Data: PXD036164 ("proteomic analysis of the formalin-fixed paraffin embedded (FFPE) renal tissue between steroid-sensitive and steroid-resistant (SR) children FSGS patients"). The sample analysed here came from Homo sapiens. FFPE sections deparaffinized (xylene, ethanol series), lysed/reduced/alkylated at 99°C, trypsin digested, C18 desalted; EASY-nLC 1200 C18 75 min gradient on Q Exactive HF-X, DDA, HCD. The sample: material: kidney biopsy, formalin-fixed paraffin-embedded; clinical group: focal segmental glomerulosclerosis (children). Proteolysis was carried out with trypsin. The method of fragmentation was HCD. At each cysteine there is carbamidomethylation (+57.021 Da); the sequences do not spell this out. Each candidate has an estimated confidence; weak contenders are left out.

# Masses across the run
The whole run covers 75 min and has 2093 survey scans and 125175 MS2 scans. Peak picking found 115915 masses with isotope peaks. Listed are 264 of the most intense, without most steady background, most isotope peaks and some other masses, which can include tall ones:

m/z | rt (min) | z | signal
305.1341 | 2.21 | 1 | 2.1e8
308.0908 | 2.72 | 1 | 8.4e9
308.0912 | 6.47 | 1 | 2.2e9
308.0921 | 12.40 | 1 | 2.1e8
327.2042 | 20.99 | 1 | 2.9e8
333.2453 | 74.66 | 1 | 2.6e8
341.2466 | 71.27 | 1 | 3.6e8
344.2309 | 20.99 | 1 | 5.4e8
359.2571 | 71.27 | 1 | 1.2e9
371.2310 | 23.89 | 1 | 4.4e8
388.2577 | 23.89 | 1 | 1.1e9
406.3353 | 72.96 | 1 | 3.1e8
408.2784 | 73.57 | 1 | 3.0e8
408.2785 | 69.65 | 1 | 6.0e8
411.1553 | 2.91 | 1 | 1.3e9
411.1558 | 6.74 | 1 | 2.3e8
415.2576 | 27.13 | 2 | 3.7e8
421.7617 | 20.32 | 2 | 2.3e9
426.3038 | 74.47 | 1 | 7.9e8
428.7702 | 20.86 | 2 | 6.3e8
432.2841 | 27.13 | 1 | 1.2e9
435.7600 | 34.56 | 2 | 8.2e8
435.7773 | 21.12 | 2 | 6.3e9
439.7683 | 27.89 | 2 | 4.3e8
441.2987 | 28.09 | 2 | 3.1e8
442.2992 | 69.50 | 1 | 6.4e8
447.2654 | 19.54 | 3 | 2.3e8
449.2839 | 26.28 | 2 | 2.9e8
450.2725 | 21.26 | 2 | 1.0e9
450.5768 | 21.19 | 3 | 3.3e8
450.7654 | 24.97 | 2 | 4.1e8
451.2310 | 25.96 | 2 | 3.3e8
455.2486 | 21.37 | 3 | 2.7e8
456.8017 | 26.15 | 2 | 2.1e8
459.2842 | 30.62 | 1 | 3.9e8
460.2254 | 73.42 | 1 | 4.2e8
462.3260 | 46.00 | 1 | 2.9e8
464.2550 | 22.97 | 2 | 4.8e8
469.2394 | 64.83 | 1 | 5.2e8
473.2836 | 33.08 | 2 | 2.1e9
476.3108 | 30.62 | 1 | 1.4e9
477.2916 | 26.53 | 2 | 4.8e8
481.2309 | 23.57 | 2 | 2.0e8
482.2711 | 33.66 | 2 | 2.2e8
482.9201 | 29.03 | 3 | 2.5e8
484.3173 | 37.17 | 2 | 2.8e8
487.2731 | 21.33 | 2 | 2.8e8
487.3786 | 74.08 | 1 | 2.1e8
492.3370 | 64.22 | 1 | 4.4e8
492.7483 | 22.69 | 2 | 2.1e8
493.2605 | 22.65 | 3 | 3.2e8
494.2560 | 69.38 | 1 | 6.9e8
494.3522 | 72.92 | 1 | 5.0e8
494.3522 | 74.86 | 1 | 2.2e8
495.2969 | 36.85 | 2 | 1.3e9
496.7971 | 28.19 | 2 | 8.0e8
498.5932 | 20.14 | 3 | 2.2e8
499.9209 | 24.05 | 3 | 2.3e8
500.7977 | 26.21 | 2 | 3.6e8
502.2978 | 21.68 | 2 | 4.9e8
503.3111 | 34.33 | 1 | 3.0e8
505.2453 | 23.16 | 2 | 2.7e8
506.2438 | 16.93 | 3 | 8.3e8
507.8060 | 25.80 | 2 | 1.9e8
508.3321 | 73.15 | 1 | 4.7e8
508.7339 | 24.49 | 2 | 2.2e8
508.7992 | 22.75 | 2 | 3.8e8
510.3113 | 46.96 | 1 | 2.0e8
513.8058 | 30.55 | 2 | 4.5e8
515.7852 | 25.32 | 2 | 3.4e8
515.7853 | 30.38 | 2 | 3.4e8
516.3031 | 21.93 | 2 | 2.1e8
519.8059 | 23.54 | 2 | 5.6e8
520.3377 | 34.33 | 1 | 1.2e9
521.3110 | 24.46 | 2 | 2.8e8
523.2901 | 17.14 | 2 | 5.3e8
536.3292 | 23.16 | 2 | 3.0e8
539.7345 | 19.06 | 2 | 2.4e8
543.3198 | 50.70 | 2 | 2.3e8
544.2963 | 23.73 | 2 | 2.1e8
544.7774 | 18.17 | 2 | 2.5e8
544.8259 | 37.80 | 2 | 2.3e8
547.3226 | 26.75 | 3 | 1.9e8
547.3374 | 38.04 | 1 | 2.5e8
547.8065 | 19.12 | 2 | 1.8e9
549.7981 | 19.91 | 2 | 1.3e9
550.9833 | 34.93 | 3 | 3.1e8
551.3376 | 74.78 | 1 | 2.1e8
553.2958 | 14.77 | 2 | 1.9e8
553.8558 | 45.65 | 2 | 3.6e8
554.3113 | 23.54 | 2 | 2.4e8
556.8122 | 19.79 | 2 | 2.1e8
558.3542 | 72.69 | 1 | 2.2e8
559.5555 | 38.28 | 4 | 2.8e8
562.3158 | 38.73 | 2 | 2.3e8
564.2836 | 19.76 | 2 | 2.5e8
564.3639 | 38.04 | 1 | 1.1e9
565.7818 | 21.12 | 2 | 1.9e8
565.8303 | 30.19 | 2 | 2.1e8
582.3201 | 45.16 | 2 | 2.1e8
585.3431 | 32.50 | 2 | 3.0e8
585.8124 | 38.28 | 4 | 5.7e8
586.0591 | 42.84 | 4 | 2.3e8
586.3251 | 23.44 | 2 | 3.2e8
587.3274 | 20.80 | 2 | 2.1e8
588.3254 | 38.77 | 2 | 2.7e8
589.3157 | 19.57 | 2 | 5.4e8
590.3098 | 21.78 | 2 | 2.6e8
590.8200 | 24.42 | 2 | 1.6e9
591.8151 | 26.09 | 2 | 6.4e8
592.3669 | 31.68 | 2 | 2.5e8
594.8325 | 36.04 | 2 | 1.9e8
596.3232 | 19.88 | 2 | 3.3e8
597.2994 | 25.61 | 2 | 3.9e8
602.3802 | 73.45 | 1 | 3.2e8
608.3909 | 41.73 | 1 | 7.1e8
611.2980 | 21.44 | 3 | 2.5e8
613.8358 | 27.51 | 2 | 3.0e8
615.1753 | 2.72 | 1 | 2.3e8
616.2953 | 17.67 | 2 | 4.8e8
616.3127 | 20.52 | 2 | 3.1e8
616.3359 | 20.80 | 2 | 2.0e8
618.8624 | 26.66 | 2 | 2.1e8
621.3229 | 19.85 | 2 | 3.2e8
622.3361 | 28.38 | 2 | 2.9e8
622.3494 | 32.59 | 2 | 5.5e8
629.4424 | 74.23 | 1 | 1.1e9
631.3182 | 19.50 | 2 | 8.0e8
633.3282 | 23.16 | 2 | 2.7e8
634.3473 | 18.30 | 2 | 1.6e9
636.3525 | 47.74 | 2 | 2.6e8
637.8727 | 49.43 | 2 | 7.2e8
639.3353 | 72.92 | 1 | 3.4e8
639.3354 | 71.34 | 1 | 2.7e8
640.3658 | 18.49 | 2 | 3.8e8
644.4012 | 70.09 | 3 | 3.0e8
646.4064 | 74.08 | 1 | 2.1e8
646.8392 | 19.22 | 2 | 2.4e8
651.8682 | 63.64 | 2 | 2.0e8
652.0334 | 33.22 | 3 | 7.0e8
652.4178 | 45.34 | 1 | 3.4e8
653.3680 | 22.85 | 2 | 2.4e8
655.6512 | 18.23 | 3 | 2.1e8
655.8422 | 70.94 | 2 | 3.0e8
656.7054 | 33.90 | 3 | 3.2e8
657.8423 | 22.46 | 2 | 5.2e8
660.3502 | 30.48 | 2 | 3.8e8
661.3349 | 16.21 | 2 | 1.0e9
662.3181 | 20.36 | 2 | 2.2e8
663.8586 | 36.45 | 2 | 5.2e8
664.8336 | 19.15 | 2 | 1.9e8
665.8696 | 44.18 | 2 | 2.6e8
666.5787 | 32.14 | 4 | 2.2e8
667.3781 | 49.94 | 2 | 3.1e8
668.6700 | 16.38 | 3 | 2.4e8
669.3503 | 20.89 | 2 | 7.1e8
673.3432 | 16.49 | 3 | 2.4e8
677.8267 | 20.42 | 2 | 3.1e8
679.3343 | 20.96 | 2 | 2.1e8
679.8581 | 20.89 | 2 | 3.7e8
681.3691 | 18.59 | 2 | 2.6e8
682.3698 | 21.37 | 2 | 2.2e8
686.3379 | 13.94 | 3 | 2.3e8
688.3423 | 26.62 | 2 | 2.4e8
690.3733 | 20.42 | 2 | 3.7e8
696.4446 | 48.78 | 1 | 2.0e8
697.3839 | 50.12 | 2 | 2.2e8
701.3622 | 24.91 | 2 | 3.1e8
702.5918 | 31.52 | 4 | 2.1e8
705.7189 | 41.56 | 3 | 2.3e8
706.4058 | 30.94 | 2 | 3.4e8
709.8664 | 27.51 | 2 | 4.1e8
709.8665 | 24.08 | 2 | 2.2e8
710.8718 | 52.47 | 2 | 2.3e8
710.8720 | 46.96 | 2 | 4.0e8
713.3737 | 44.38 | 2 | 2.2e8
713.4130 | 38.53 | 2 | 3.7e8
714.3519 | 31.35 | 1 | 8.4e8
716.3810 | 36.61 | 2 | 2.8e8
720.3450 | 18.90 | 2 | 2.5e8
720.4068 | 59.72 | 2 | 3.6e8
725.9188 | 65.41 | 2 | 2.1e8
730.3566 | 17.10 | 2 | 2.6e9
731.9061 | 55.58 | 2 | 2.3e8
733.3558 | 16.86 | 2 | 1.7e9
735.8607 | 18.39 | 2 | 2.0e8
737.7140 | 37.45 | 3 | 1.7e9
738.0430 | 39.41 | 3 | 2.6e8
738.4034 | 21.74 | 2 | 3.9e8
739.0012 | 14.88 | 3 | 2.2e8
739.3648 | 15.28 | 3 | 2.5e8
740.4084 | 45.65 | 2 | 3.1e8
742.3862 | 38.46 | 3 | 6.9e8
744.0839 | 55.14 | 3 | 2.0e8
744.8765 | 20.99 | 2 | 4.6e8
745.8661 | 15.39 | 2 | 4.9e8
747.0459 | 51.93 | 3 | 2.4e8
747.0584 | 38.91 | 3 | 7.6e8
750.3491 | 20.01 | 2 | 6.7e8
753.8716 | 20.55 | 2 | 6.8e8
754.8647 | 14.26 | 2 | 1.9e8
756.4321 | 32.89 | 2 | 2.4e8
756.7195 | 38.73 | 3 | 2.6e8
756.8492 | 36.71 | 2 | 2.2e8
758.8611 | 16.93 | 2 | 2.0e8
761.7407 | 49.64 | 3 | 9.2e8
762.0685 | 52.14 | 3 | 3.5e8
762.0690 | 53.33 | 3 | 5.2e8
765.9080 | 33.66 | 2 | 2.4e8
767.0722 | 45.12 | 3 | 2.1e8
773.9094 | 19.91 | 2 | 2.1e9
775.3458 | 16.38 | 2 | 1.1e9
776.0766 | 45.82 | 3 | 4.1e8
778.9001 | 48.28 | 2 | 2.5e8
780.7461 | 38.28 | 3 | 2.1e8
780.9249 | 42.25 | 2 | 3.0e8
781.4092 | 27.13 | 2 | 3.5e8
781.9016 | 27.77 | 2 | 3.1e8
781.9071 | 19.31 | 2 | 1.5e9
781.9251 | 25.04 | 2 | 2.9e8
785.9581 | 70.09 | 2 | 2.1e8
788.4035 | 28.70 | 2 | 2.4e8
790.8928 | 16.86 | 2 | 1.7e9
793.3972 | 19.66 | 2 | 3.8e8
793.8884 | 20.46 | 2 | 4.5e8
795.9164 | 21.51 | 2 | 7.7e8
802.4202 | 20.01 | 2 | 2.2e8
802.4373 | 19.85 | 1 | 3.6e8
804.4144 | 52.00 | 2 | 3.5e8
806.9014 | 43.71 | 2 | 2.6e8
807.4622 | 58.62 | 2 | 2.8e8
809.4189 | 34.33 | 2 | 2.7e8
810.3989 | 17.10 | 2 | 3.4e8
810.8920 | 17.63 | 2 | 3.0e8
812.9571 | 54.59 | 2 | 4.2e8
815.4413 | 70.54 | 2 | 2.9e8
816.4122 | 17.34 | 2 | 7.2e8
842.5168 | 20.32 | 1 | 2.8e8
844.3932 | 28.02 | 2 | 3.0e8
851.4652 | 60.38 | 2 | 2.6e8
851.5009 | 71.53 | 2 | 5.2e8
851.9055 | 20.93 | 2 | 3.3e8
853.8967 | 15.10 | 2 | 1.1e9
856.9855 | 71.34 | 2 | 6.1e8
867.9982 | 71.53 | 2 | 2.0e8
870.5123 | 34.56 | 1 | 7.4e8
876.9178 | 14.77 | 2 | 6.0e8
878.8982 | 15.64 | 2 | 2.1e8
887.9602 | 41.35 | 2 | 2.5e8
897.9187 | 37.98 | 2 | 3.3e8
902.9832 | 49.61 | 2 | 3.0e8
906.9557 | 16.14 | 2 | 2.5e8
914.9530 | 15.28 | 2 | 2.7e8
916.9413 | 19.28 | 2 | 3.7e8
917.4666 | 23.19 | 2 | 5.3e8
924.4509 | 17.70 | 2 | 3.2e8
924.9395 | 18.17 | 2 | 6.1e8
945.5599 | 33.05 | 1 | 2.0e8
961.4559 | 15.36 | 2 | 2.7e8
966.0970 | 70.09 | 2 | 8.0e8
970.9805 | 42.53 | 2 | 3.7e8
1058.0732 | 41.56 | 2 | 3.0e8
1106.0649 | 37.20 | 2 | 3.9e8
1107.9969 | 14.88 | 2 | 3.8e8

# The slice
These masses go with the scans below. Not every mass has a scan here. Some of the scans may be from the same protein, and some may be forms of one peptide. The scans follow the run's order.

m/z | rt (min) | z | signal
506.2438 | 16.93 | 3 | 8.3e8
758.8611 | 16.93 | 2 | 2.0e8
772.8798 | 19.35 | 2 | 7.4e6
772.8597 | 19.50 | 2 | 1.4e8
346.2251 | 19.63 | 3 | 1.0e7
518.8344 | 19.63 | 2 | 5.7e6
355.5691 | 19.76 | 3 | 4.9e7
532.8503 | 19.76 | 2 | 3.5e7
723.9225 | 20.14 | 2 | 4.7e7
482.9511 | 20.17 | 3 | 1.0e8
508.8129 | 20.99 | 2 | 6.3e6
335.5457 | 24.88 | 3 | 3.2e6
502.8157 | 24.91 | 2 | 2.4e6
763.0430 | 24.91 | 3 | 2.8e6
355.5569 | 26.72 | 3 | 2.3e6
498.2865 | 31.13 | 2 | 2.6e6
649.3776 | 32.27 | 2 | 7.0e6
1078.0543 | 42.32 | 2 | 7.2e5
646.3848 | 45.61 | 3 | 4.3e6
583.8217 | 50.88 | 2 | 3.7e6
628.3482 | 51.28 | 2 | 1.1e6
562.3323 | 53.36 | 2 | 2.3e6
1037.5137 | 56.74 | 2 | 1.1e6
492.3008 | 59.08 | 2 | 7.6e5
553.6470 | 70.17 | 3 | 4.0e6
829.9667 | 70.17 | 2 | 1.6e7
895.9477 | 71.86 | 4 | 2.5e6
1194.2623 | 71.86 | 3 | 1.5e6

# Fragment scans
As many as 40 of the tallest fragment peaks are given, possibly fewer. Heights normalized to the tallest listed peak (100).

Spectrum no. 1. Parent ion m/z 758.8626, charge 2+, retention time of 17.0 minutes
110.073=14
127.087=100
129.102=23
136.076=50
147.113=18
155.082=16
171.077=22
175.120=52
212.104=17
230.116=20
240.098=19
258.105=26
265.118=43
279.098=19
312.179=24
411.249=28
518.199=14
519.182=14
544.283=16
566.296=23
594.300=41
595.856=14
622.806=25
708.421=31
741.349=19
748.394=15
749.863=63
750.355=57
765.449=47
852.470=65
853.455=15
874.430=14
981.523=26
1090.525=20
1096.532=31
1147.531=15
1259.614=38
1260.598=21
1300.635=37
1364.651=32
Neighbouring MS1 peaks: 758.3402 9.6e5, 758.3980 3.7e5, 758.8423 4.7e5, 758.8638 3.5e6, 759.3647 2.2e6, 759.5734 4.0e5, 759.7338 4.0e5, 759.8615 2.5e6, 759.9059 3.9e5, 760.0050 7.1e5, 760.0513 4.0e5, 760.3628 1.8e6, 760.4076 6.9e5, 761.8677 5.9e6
What each peak is: y_1 +R = 175.120; y_2 +H = 312.179; y_3 +V = 411.249; y_6 +PSI = 708.421; y_7 +G = 765.449; y_8 +S = 852.470; y_9 +E = 981.523; y_10 +D = 1096.532; y_11 +Y = 1259.614; b_2 +QE = 258.105; b_2-18 = 240.098; b_4-18 = 518.199; b_4-17 = 519.182; a_2 = 230.116; precursor-18^2+ = 749.863; precursor-17^2+ = 750.355; internal GP-28 = 127.087; internal GP = 155.082; internal YD = 279.098; Imm-H = 110.073; Imm-Y = 136.076
Proposed peptides: {"QEYDESGPSIVHR": "confident, 99%"}
From: Actin, cytoplasmic 1 (ACTB, P60709) (or a close relative)

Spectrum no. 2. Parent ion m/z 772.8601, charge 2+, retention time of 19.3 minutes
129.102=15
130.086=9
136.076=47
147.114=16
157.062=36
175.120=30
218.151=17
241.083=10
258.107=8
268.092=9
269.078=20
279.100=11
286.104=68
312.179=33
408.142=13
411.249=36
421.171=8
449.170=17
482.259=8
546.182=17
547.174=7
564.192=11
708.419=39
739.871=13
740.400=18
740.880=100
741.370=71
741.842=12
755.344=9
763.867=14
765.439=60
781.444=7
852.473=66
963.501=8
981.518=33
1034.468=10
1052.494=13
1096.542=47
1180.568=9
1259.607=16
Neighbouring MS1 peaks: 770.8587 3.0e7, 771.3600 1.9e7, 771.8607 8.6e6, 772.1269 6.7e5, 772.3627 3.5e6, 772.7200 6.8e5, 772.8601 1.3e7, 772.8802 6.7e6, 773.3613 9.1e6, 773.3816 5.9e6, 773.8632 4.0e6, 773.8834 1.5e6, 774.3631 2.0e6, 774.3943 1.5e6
Against scan 1, this peptide measures about 27.99 Da heavier. Recurring here: that scan's y_2, y_3, y_6, y_7, y_8, y_9, y_10 and y_11. Shifted by that mass: scan 1's b_2 to 286.104.
What each peak is: y_1 +R = 175.120; y_2 +H = 312.179; y_3 +V = 411.249; y_6 +PSI = 708.419; y_7 +G = 765.439; y_8 +S = 852.473; y_9 +E = 981.518; y_10 +D = 1096.542; y_11 +Y = 1259.607; b_1 +(+27.99)-Q = 157.062; b_2 +E = 286.104; b_3 +Y = 449.170; b_4 +D = 564.192; y_9-18 = 963.501; y_9-18^2+ = 482.259; b_2-18 = 268.092; b_2-17 = 269.078; b_4-18 = 546.182; b_4-17 = 547.174; a_2 = 258.107; a_3 = 421.171; internal YD = 279.100; internal EYD = 408.142; Imm-Y = 136.076
Proposed peptides: {"(+27.99)-QEYDESGPSIVHR": "likely, 80%", "something else": "unlikely, 20%"}
From: Actin, cytoplasmic 1 (ACTB, P60709) (or a close relative), if the peptide is right

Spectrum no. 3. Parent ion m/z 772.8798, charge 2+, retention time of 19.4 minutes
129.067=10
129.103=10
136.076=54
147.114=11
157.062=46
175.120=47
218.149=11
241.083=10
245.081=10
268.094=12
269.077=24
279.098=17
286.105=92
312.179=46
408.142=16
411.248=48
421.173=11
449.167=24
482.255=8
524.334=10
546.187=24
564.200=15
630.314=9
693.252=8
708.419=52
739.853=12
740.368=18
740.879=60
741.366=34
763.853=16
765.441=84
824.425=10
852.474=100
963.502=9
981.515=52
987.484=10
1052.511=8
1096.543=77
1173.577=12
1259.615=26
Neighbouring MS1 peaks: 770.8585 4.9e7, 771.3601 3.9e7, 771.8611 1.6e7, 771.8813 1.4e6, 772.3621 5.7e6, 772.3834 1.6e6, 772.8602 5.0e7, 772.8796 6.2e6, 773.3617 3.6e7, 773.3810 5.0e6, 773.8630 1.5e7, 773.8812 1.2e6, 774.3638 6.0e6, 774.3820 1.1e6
What each peak is: none made
Proposed peptides: none found

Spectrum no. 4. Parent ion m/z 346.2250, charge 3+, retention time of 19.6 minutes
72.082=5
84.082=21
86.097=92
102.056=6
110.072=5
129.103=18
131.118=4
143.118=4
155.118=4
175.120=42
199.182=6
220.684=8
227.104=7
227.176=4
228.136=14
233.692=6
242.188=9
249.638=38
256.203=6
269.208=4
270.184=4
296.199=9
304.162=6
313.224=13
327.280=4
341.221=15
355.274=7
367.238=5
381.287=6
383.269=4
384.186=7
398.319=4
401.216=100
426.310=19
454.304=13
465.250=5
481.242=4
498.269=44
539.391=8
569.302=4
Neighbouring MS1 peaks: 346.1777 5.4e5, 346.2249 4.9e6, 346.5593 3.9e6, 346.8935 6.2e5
What each peak is: y_1 +R = 175.120; y_2 +E = 304.162; y_3 +P = 401.216; y_4 +P = 498.269; y_4^2+ = 249.638; y_5 +A = 569.302; y_6^3+ +I = 228.136; b_2 +IK = 242.188; b_3 +I = 355.274; b_5 +IA = 539.391; y_3-17 = 384.186; y_4-17 = 481.242; a_3 = 327.280; internal II-28 = 199.182; internal PE = 227.104; internal II = 227.176; internal KIIA = 426.310; Imm-K-17 = 84.082; Imm-L/I = 86.097; Imm-E = 102.056
Proposed peptides: {"IKIIAPPER": "confident, 99%"}
From: Actin, cytoplasmic 1 (ACTB, P60709) (or a close relative)

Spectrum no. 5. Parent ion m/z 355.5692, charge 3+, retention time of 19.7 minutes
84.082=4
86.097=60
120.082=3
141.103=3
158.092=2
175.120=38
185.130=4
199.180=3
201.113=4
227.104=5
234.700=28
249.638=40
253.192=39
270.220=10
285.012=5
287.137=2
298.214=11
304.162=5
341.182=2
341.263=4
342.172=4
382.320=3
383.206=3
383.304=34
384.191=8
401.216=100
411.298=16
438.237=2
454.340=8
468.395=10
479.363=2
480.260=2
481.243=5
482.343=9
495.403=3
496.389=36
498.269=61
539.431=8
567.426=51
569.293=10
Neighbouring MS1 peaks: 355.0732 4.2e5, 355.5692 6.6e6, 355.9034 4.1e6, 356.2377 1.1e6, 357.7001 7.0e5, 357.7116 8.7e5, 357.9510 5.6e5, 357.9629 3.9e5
Compared with scan 4, the neutral mass is about 28.03 Da heavier. Shared peaks include scan 4's y_1, y_2, y_3, y_4 and y_4^2+. Shifted by that mass: that scan's b_2 to 270.220, b_3 to 383.304, b_5 to 567.426.
What each peak is: y_1 +R = 175.120; y_2 +E = 304.162; y_3 +P = 401.216; y_3^2+ = 201.113; y_4 +P = 498.269; y_4^2+ = 249.638; b_2 +IK(+28.03) = 270.220; b_3 +I = 383.304; b_4 +I = 496.389; b_5 +A = 567.426; y_1-17 = 158.092; y_2-17 = 287.137; y_3-18 = 383.206; y_3-17 = 384.191; y_4-18 = 480.260; y_4-17 = 481.243; b_2-17 = 253.192; b_4-17 = 479.363; a_4 = 468.395; a_5 = 539.431; internal IA = 185.130; internal PE = 227.104; internal IIA = 298.214; internal K(+28.03)IIA = 454.340; Imm-L/I = 86.097
Proposed peptides: {"IK(+28.03)IIAPPER": "probable, 90%"}
From: Actin, cytoplasmic 1 (ACTB, P60709) (or a close relative)

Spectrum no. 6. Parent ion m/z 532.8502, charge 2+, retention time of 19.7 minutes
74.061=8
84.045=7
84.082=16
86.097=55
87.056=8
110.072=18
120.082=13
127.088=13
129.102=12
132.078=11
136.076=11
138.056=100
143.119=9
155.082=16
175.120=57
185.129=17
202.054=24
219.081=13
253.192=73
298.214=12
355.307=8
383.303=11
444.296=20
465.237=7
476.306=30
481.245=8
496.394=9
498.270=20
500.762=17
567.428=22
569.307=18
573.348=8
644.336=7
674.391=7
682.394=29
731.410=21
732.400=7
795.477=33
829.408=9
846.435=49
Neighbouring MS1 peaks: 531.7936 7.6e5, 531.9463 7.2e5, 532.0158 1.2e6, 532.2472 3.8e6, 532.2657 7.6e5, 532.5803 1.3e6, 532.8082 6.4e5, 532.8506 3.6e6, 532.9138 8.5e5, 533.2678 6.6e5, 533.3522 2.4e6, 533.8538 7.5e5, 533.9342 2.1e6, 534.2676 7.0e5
Same neutral mass as scan 5, at another charge and at about the same time. The peaks in common include that scan's b_3, b_4, b_5, y_1 and y_4.
What each peak is: y_1 +R = 175.120; y_4 +PPE = 498.270; y_5 +A = 569.307; y_6 +I = 682.394; y_7 +I = 795.477; y_8^2+ +K(+28.03) = 476.306; b_3 +IK(+28.03)I = 383.303; b_4 +I = 496.394; b_5 +A = 567.428; y_4-17 = 481.245; b_2-17 = 253.192; a_3 = 355.307; internal IA = 185.129; internal IIA = 298.214; Imm-E-18 = 84.045; Imm-L/I = 86.097
Proposed peptides: {"IK(+28.03)IIAPPER": "probable, 90%"}
From: Actin, cytoplasmic 1 (ACTB, P60709) (or a close relative)

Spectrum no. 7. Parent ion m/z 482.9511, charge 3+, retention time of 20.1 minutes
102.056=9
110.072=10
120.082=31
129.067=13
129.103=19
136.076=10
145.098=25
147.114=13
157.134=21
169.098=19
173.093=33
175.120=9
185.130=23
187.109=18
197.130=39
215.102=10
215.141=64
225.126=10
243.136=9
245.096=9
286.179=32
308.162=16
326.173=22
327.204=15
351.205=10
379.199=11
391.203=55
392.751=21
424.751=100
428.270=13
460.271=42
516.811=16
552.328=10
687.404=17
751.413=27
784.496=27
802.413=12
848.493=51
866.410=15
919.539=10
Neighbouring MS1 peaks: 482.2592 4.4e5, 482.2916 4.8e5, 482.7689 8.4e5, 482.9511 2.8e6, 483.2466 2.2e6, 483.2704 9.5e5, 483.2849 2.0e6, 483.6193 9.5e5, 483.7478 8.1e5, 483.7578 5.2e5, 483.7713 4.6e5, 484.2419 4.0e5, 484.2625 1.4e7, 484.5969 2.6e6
What each peak is: y_1 +K = 147.114; y_7 = 848.493; y_7^2+ = 424.751; y_8 +A = 919.539; y_8^2+ = 460.271; y_9^2+ +L = 516.811; y_10^2+ +A = 552.328; b_2 +EI = 243.136; y_1-18 = 129.103; y_7-64 = 784.496; y_7-64^2+ = 392.751; y_8-64^2+ = 428.270; b_2-18 = 225.126; b_3-18 = 326.173; a_1 = 102.056; a_2 = 215.141; internal ITA = 286.179
Proposed peptides: {"EITALAPSTM(+15.99)K(+28.03)IK": "likely, 75%", "EITALAP(+15.99)STMK(+28.03)IK": "unlikely, 5%", "something else": "unlikely, 20%"}
From: Actin, cytoplasmic 1 (ACTB, P60709) (or a close relative)

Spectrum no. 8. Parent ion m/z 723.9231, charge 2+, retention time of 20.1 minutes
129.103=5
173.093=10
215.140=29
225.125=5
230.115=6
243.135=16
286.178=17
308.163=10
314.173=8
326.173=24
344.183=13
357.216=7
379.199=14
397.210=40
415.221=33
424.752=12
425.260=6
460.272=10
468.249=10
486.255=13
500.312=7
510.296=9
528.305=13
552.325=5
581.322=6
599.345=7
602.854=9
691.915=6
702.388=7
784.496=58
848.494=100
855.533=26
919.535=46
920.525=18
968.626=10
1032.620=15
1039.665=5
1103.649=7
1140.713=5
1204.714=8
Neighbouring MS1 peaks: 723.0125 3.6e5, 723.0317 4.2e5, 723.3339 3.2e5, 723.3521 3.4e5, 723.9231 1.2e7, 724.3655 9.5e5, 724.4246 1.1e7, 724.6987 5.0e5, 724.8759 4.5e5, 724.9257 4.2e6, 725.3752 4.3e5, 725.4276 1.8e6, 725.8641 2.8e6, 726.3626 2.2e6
What each peak is: y_7 = 848.494; y_7^2+ = 424.752; y_8 +A = 919.535; y_8^2+ = 460.272; y_9 +L = 1032.620; y_10 +A = 1103.649; y_10^2+ = 552.325; y_11 +T = 1204.714; y_11^2+ = 602.854; b_2 +EI = 243.135; b_3 +T = 344.183; b_4 +A = 415.221; b_5 +L = 528.305; b_6 +A = 599.345; y_1-18 = 129.103; y_7-64 = 784.496; y_8-64 = 855.533; y_9-64 = 968.626; b_2-18 = 225.125; b_3-18 = 326.173; b_4-18 = 397.210; b_5-18 = 510.296; a_2 = 215.140; a_5 = 500.312; precursor-64^2+ = 691.915; internal TA = 173.093; internal ITA = 286.178; internal TALA = 357.216; internal PSTM(+15.99)K(+28.03)I = 702.388
Proposed peptides: {"EITALAPSTM(+15.99)K(+28.03)IK": "unlikely, 30%", "something else": "likely, 70%"}
From: Actin, cytoplasmic 1 (ACTB, P60709) (or a close relative), if the peptide is right

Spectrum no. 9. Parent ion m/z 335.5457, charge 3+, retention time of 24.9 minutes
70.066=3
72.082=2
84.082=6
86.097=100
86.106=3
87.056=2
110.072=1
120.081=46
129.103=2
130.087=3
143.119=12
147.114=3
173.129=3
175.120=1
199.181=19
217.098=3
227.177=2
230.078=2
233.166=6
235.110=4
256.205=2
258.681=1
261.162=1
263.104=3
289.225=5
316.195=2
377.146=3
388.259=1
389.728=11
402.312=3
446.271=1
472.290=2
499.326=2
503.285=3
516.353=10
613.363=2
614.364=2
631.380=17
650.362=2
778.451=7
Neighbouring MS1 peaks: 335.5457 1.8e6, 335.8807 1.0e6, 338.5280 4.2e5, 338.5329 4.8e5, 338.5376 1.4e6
What each peak is: y_1 +K = 147.114; y_4^2+ +FIN = 261.162; y_5 +E = 650.362; y_6 +K = 778.451; y_6^2+ = 389.728; y_7^2+ +I = 446.271; b_2 +II = 227.177; b_5 +KEF = 631.380; b_5^2+ = 316.195; y_1-18 = 129.103; y_1-17 = 130.087; b_5-18 = 613.363; b_5-17 = 614.364; a_2 = 199.181; Imm-K-17 = 84.082; Imm-L/I = 86.097; Imm-N = 87.056; Imm-F = 120.081
Proposed peptides: {"IIKEFINK": "probable, 85%", "IIKFLNEK": "unlikely, 10%"}
From: Solute carrier family 2, facilitated glucose transporter member 14 (SLC2A14, Q8TDB8) (or a close relative)

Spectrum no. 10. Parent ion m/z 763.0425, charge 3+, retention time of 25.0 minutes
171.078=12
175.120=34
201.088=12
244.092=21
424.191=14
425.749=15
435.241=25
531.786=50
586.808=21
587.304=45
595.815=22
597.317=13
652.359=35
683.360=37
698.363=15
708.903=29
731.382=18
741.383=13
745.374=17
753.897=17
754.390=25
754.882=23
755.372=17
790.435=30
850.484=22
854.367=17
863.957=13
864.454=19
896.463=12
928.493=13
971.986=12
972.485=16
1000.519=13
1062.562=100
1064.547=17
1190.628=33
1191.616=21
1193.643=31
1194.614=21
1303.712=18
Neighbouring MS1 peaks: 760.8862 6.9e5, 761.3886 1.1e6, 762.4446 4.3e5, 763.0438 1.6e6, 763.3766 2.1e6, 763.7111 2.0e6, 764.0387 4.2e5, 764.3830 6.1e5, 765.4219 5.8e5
What each peak is: y_1 +R = 175.120; y_3 +PY = 435.241; y_7 = 850.484; y_7^2+ = 425.749; y_9 +PD = 1062.562; y_9^2+ = 531.786; y_10 +Q = 1190.628; y_10^2+ = 595.815; y_11 +I = 1303.712; y_11^2+ = 652.359; y_12^2+ +L = 708.903; y_13^2+ +Y = 790.435; y_14^2+ +M(+15.99) = 863.957; y_16^2+ +SE = 971.986; b_3 +GGE = 244.092; y_10-18^2+ = 586.808; y_10-17^2+ = 587.304; internal M(+15.99)YL = 424.191; y_14^2+ 13C = 864.454; y_16^2+ 13C = 972.485
Proposed peptides: {"GGETSEM(+15.99)YLIQPDSSVK(+14.02)PYR": "probable, 85%", "something else": "unlikely, 15%"}
From: Fibrinogen beta chain (FGB, P02675)

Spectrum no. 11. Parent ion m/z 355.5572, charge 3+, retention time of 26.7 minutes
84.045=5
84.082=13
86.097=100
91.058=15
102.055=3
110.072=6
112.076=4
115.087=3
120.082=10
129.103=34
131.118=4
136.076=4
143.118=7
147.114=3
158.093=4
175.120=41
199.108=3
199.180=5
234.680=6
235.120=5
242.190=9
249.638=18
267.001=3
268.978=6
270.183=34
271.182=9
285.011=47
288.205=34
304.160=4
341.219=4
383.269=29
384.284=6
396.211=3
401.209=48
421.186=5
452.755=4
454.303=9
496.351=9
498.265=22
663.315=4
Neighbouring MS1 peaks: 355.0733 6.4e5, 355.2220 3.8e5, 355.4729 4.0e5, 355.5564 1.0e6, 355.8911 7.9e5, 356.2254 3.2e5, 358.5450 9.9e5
Against scan 4, this peptide measures about 28.00 Da heavier. Recurring here: that scan's y_1, y_2, y_3, y_4 and y_4^2+. Moved by the same mass: scan 4's b_2 to 270.183, b_3 to 383.269.
What each peak is: y_1 +R = 175.120; y_2 +E = 304.160; y_3 +P = 401.209; y_4 +P = 498.265; y_4^2+ = 249.638; b_2 +(+27.99)-IK = 270.183; b_3 +I = 383.269; b_4 +I = 496.351; y_1-17 = 158.093; a_2 = 242.190; Imm-E-18 = 84.045; Imm-K-17 = 84.082; Imm-L/I = 86.097; Imm-E = 102.055
Proposed peptides: {"(+27.99)-IKIIAPPER": "likely, 70%", "IK(+27.99)IIAPPER": "unlikely, 20%"}
From: Actin, cytoplasmic 1 (ACTB, P60709) (or a close relative)

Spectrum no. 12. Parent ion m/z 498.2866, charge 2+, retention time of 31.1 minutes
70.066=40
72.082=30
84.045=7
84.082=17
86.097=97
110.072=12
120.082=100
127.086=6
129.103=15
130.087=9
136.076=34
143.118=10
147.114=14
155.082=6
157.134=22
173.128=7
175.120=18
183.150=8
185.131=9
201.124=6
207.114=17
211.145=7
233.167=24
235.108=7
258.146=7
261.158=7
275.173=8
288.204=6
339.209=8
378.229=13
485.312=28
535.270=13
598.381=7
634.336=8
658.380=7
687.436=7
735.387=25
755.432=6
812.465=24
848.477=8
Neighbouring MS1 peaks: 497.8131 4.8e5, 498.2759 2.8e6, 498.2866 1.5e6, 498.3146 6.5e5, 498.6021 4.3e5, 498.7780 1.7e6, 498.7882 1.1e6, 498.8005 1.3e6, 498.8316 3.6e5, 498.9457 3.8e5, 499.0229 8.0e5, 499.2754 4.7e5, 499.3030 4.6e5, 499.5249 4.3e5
What each peak is: y_1 +K = 147.114; y_2 +Q = 275.173; y_4 +PI = 485.312; y_5 +L = 598.381; y_7 +SY = 848.477; b_2 +FS = 235.108; y_1-18 = 129.103; y_1-17 = 130.087; y_2-17 = 258.146; a_2 = 207.114; internal LP-28 = 183.150; internal LP = 211.145; Imm-P = 70.066; Imm-Q-17 = 84.045; Imm-K-17 = 84.082; Imm-L/I = 86.097; Imm-F = 120.082; Imm-Y = 136.076
Proposed peptides: {"FSYLPIQK": "confident, 99%"}
From: Integrin alpha-6 (ITGA6, P23229)

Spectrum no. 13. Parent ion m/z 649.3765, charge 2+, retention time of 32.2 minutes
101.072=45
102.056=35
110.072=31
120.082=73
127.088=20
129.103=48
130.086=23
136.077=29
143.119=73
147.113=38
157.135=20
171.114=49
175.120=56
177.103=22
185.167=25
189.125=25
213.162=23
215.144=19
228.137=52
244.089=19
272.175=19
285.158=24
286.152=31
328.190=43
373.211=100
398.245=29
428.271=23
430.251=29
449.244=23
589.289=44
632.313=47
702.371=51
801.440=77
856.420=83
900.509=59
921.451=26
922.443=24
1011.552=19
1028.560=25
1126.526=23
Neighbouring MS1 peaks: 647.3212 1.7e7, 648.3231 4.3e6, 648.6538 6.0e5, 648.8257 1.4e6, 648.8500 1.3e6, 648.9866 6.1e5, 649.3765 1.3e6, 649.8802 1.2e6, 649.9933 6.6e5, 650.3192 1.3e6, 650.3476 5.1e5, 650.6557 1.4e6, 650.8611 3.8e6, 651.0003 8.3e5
What each peak is: y_1 +K = 147.113; y_3 +PE = 373.211; y_5 +TD = 589.289; y_6 +I = 702.371; y_7 +V = 801.440; y_8 +V = 900.509; y_9 +Q = 1028.560; b_2 +LG = 171.114; b_4 +VQ = 398.245; y_1-18 = 129.103; y_1-17 = 130.086; y_9-17 = 1011.552; a_2 = 143.119; internal GVQ = 285.158; Imm-Q = 101.072; Imm-E = 102.056
Proposed peptides: {"LGVQVVITDPEK": "confident, 99%"}
From: T-complex protein 1 subunit alpha (TCP1, P17987)

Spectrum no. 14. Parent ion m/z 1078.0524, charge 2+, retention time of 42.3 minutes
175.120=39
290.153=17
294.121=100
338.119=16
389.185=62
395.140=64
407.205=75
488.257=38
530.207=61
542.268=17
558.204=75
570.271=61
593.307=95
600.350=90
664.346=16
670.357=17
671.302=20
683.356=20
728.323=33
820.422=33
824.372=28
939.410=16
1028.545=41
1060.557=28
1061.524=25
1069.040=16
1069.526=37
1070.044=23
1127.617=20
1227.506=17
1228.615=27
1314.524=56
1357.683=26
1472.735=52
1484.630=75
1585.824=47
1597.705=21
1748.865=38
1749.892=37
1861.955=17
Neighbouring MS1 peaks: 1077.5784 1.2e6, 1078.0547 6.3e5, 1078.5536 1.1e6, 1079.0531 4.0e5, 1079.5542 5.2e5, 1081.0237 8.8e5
What each peak is: y_1 +R = 175.120; y_5 = 600.350; y_9 = 1028.545; y_10 +V = 1127.617; y_13 +DET = 1472.735; y_14 +I = 1585.824; y_15 +Y = 1748.865; y_16 +L = 1861.955; b_2 +(+27.99)-HQ = 294.121; b_3 +L = 407.205; b_4 +Y = 570.271; b_5 +I = 683.356; y_12-18^2+ = 670.357; precursor-18^2+ = 1069.040; precursor-17^2+ = 1069.526
Proposed peptides: {"(+27.99)-HQLYIDETVNSNIPTNLR": "probable, 85%", "something else": "unlikely, 15%"}
From: Fibrinogen beta chain (FGB, P02675)

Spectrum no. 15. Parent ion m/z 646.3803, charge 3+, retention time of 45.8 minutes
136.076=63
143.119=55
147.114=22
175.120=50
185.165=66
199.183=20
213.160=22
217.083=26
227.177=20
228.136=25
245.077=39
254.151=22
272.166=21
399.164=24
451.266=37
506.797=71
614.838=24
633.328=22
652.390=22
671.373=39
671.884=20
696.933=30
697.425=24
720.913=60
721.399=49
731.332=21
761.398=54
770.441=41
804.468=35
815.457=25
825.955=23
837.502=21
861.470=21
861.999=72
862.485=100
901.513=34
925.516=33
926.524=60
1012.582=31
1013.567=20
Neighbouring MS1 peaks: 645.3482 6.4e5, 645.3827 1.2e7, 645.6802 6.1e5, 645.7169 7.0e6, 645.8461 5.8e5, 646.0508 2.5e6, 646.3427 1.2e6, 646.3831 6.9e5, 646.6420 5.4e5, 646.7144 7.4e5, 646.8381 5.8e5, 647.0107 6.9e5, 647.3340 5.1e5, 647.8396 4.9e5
What each peak is: none made
Proposed peptides: no peptide assigned

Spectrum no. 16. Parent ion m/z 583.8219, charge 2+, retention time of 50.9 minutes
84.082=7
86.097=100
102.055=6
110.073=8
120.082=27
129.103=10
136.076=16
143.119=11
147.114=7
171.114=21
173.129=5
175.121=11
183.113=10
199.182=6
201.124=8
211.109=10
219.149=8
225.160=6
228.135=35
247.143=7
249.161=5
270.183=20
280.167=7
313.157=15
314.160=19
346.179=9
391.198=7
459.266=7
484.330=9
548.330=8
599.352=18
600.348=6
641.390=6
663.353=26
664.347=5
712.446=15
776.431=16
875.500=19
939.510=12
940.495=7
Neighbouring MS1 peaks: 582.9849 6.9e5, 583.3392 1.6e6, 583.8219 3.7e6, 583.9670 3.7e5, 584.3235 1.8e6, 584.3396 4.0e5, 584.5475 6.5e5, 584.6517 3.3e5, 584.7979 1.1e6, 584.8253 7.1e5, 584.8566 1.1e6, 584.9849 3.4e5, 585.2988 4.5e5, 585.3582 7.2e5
What each peak is: y_1 +R = 175.121; y_4 +ILM(+15.99) = 548.330; y_5 +D = 663.353; y_6 +L = 776.431; y_7 +Y = 939.510; b_2 +LN = 228.135; b_3 +Y = 391.198; y_4-64 = 484.330; y_5-64 = 599.352; y_7-64 = 875.500; b_2-17 = 211.109; Imm-L/I = 86.097; Imm-Y = 136.076
Proposed peptides: {"LNYLDILM(+15.99)R": "confident, 99%"}
From: Integrin alpha-6 (ITGA6, P23229)

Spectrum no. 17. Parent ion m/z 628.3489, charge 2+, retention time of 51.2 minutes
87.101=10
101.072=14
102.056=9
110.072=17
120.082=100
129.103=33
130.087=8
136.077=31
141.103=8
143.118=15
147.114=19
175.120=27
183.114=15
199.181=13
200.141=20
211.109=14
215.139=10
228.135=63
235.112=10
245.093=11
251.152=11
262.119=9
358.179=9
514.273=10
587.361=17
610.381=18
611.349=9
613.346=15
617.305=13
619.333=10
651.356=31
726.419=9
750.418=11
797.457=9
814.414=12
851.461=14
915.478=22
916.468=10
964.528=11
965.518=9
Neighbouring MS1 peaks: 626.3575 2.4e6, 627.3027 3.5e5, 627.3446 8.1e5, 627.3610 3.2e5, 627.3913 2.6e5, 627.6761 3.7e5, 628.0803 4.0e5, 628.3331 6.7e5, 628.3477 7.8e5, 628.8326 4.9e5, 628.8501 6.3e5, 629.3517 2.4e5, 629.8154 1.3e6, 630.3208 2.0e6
What each peak is: y_1 +K = 147.114; y_5 = 651.356; y_6 +Y = 814.414; y_7 +T = 915.478; b_2 +LN = 228.135; y_1-18 = 129.103; y_1-17 = 130.087; y_5-64 = 587.361; y_6-64 = 750.418; b_2-17 = 211.109; a_2 = 200.141; precursor-18^2+ = 619.333; internal IT = 215.139; internal PM(+15.99)L = 358.179; Imm-F = 120.082; Imm-Y = 136.077
Proposed peptides: {"LNITYPM(+15.99)LFK": "confident, 99%"}
From: Ubiquitin recognition factor in ER-associated degradation protein 1 (UFD1, Q92890)

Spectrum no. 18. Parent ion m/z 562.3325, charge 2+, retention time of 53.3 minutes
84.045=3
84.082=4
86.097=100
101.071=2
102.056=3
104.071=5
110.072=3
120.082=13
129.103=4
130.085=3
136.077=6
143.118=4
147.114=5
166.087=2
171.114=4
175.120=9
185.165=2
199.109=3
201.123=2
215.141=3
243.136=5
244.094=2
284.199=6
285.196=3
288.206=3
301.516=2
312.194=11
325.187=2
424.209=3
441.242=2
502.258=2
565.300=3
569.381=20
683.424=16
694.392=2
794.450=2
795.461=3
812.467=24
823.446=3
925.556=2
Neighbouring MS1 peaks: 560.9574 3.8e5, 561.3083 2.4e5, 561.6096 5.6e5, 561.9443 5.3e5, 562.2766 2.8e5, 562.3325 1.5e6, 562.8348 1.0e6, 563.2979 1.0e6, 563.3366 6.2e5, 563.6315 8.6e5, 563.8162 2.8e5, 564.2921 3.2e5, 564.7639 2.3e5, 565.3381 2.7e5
What each peak is: y_1 +R = 175.120; y_2 +L = 288.206; y_5 +PAL = 569.381; y_5^2+ = 285.196; y_6 +N = 683.424; y_7 +E = 812.467; y_8 +I = 925.556; b_2 +(+27.99)-GL = 199.109; b_3 +I = 312.194; b_4 +E = 441.242; y_7-18 = 794.450; a_2 = 171.114; a_3 = 284.199; internal IE-28 = 215.141; internal IE = 243.136; internal EN = 244.094; Imm-E-18 = 84.045; Imm-L/I = 86.097; Imm-E = 102.056
Proposed peptides: {"(+27.99)-GLIENPALLR": "probable, 85%", "something else": "unlikely, 15%"}
From: NADH dehydrogenase [ubiquinone] 1 beta subcomplex subunit 4 (NDUFB4, O95168)

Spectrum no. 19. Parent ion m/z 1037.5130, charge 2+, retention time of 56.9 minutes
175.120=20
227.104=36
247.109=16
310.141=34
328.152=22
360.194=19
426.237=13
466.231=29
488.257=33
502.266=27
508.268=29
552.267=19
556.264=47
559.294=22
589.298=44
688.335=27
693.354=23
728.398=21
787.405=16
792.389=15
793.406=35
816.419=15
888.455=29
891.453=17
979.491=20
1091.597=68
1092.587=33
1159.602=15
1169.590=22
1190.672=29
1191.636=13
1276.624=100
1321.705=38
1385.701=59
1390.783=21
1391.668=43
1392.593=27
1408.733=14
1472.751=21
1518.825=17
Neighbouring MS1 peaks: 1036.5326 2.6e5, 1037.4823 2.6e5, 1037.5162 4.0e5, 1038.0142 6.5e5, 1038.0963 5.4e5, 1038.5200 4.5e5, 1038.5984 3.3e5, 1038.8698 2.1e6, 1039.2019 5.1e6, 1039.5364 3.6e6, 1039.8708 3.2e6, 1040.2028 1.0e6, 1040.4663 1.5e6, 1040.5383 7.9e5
What each peak is: y_1 +R = 175.120; y_4 +PET = 502.266; y_5 +S = 589.298; y_7 +NI = 816.419; y_8 +Y = 979.491; y_11 +PAE = 1276.624; b_5-18 = 552.267; internal PET-18 = 310.141; internal PET = 328.152; internal PETLD = 556.264; internal PAEYNI = 688.335
Proposed peptides: {"(+27.99)-TLPETLDPAEYNISPETR": "unlikely, 35%", "something else": "likely, 65%"}
From: NADH dehydrogenase [ubiquinone] 1 beta subcomplex subunit 4 (NDUFB4, O95168), if the peptide is right

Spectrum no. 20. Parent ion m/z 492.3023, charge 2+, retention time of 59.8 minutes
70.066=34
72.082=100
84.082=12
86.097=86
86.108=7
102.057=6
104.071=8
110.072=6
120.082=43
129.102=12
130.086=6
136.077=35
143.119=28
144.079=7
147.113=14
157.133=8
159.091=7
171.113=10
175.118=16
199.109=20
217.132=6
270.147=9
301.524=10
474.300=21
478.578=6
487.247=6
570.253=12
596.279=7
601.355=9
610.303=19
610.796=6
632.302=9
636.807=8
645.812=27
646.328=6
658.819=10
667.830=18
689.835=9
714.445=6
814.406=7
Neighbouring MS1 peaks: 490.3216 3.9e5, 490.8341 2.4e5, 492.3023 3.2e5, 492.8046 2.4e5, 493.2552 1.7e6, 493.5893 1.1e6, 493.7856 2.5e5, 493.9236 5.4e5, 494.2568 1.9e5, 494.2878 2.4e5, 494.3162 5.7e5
What each peak is: none made
Proposed peptides: none found

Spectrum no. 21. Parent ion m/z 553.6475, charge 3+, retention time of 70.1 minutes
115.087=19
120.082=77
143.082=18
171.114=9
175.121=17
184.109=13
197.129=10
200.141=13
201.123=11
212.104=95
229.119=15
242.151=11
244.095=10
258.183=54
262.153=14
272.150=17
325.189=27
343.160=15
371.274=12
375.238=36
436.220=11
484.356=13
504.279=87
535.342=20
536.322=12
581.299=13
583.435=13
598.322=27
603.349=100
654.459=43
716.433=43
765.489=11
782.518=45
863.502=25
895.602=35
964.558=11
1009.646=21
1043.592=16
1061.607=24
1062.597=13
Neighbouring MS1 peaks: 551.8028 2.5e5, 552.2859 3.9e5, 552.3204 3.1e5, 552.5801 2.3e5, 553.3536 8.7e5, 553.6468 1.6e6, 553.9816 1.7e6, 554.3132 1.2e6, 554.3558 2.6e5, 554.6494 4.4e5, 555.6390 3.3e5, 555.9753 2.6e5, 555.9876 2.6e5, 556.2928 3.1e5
What each peak is: y_1 +R = 175.121; y_2 +S = 262.153; y_3 +L = 375.238; y_4 +E = 504.279; y_5 +V = 603.349; y_6 +L = 716.433; y_7 +F = 863.502; y_8 +T = 964.558; y_9 +P = 1061.607; b_2 +AA = 143.082; b_3 +V = 242.151; b_6 +ENL = 598.322; y_9-18 = 1043.592; b_6-17 = 581.299; a_2 = 115.087; internal AV = 171.114; internal LS = 201.123; internal VE = 229.119; internal EN = 244.095; internal NLP = 325.189; Imm-F = 120.082
Proposed peptides: {"AAVENLPTFLVELSR": "confident, 99%"}
From: Importin subunit beta-1 (KPNB1, Q14974)

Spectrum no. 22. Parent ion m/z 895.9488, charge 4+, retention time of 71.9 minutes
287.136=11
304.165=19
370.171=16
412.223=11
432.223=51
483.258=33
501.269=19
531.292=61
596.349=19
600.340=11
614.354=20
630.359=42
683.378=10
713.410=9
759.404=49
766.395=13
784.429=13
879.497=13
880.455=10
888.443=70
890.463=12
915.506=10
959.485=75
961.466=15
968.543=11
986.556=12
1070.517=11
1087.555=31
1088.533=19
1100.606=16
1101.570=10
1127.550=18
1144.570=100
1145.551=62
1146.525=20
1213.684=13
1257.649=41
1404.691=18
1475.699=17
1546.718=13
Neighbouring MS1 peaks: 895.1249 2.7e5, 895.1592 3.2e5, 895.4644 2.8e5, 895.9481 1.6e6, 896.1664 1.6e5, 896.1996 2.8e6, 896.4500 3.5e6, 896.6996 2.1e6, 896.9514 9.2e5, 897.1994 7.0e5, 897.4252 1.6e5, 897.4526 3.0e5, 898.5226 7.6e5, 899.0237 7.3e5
What each peak is: y_2 +ER = 304.165; y_3 +Q = 432.223; y_4 +V = 531.292; y_5 +V = 630.359; y_6 +E = 759.404; y_7 +E = 888.443; y_8 +A = 959.485; y_10 +GQ = 1144.570; y_11 +L = 1257.649; y_12 +M(+15.99) = 1404.691; b_4 = 287.136; b_6 +TI = 501.269; b_7 +L = 614.354; b_11 = 986.556; b_12 +N = 1100.606; b_13 +L = 1213.684; y_9-17 = 1070.517; y_10-17 = 1127.550; b_5-18 = 370.171; b_6-18 = 483.258; b_7-18 = 596.349; b_8-18 = 683.378; b_9-18 = 784.429; b_11-18 = 968.543
Proposed peptides: {"ASGATILSTLANLEGEETFEAAM(+15.99)LGQAEEVVQER": "confident, 99%"}
From: T-complex protein 1 subunit alpha (TCP1, P17987)

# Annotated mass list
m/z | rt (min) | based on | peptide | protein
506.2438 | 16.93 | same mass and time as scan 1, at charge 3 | QEYDESGPSIVHR | ACTB (or a close relative)
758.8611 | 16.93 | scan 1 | QEYDESGPSIVHR | ACTB (or a close relative)
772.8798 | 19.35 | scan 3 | no label | -
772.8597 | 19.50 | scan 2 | (+27.99)-QEYDESGPSIVHR (uncertain) | ACTB (or a close relative), if the peptide is right
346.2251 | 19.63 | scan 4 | IKIIAPPER | ACTB (or a close relative)
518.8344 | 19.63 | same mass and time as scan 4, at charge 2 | IKIIAPPER | ACTB (or a close relative)
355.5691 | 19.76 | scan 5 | IK(+28.03)IIAPPER | ACTB (or a close relative)
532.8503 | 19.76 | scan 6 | IK(+28.03)IIAPPER | ACTB (or a close relative)
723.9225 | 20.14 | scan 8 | EITALAPSTM(+15.99)K(+28.03)IK (only a guess) | ACTB (or a close relative), if the peptide is right
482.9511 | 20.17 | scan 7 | EITALAPSTM(+15.99)K(+28.03)IK (site uncertain) | ACTB (or a close relative)
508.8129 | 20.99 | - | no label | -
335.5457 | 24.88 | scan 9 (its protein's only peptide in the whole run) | IIKEFINK | SLC2A14 (or a close relative) (rests on one peptide)
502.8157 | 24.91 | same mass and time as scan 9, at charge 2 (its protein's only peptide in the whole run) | IIKEFINK | SLC2A14 (or a close relative) (rests on one peptide)
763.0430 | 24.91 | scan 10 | GGETSEM(+15.99)YLIQPDSSVK(+14.02)PYR | FGB
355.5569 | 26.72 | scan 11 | (+27.99)-IKIIAPPER (site uncertain) | ACTB (or a close relative)
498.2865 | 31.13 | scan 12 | FSYLPIQK | ITGA6
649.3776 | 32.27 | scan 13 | LGVQVVITDPEK | TCP1
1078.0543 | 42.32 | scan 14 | (+27.99)-HQLYIDETVNSNIPTNLR | FGB
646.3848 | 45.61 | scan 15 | no label | -
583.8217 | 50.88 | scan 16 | LNYLDILM(+15.99)R | ITGA6
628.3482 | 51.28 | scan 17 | LNITYPM(+15.99)LFK | UFD1
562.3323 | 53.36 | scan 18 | (+27.99)-GLIENPALLR | NDUFB4
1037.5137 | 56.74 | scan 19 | (+27.99)-TLPETLDPAEYNISPETR (only a guess) | NDUFB4, if the peptide is right
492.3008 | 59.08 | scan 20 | no label | -
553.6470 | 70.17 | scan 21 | AAVENLPTFLVELSR | KPNB1
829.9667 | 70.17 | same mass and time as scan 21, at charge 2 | AAVENLPTFLVELSR | KPNB1
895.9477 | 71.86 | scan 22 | ASGATILSTLANLEGEETFEAAM(+15.99)LGQAEEVVQER | TCP1
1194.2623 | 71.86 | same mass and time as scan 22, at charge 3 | ASGATILSTLANLEGEETFEAAM(+15.99)LGQAEEVVQER | TCP1

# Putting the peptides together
- Scans 1, 4, 5, 6, 7 and 11: 3 peptides of Actin, cytoplasmic 1 (ACTB, P60709). These scans cover residues 316-335 and 360-372 of its 375 residues. Each could also come from a close relative. Scans 2 and 8 may belong here too.
- Scans 10 and 14: 2 peptides of Fibrinogen beta chain (FGB, P02675). These scans cover residues 179-196 and 248-267 of its 491 residues.
- Scans 12 and 16: 2 peptides of Integrin alpha-6 (ITGA6, P23229). These scans cover residues 691-698 and 1007-1015 of its 1130 residues.
- Scans 13 and 22: 2 peptides of T-complex protein 1 subunit alpha (TCP1, P17987). These scans cover residues 248-259 and 322-355 of its 556 residues.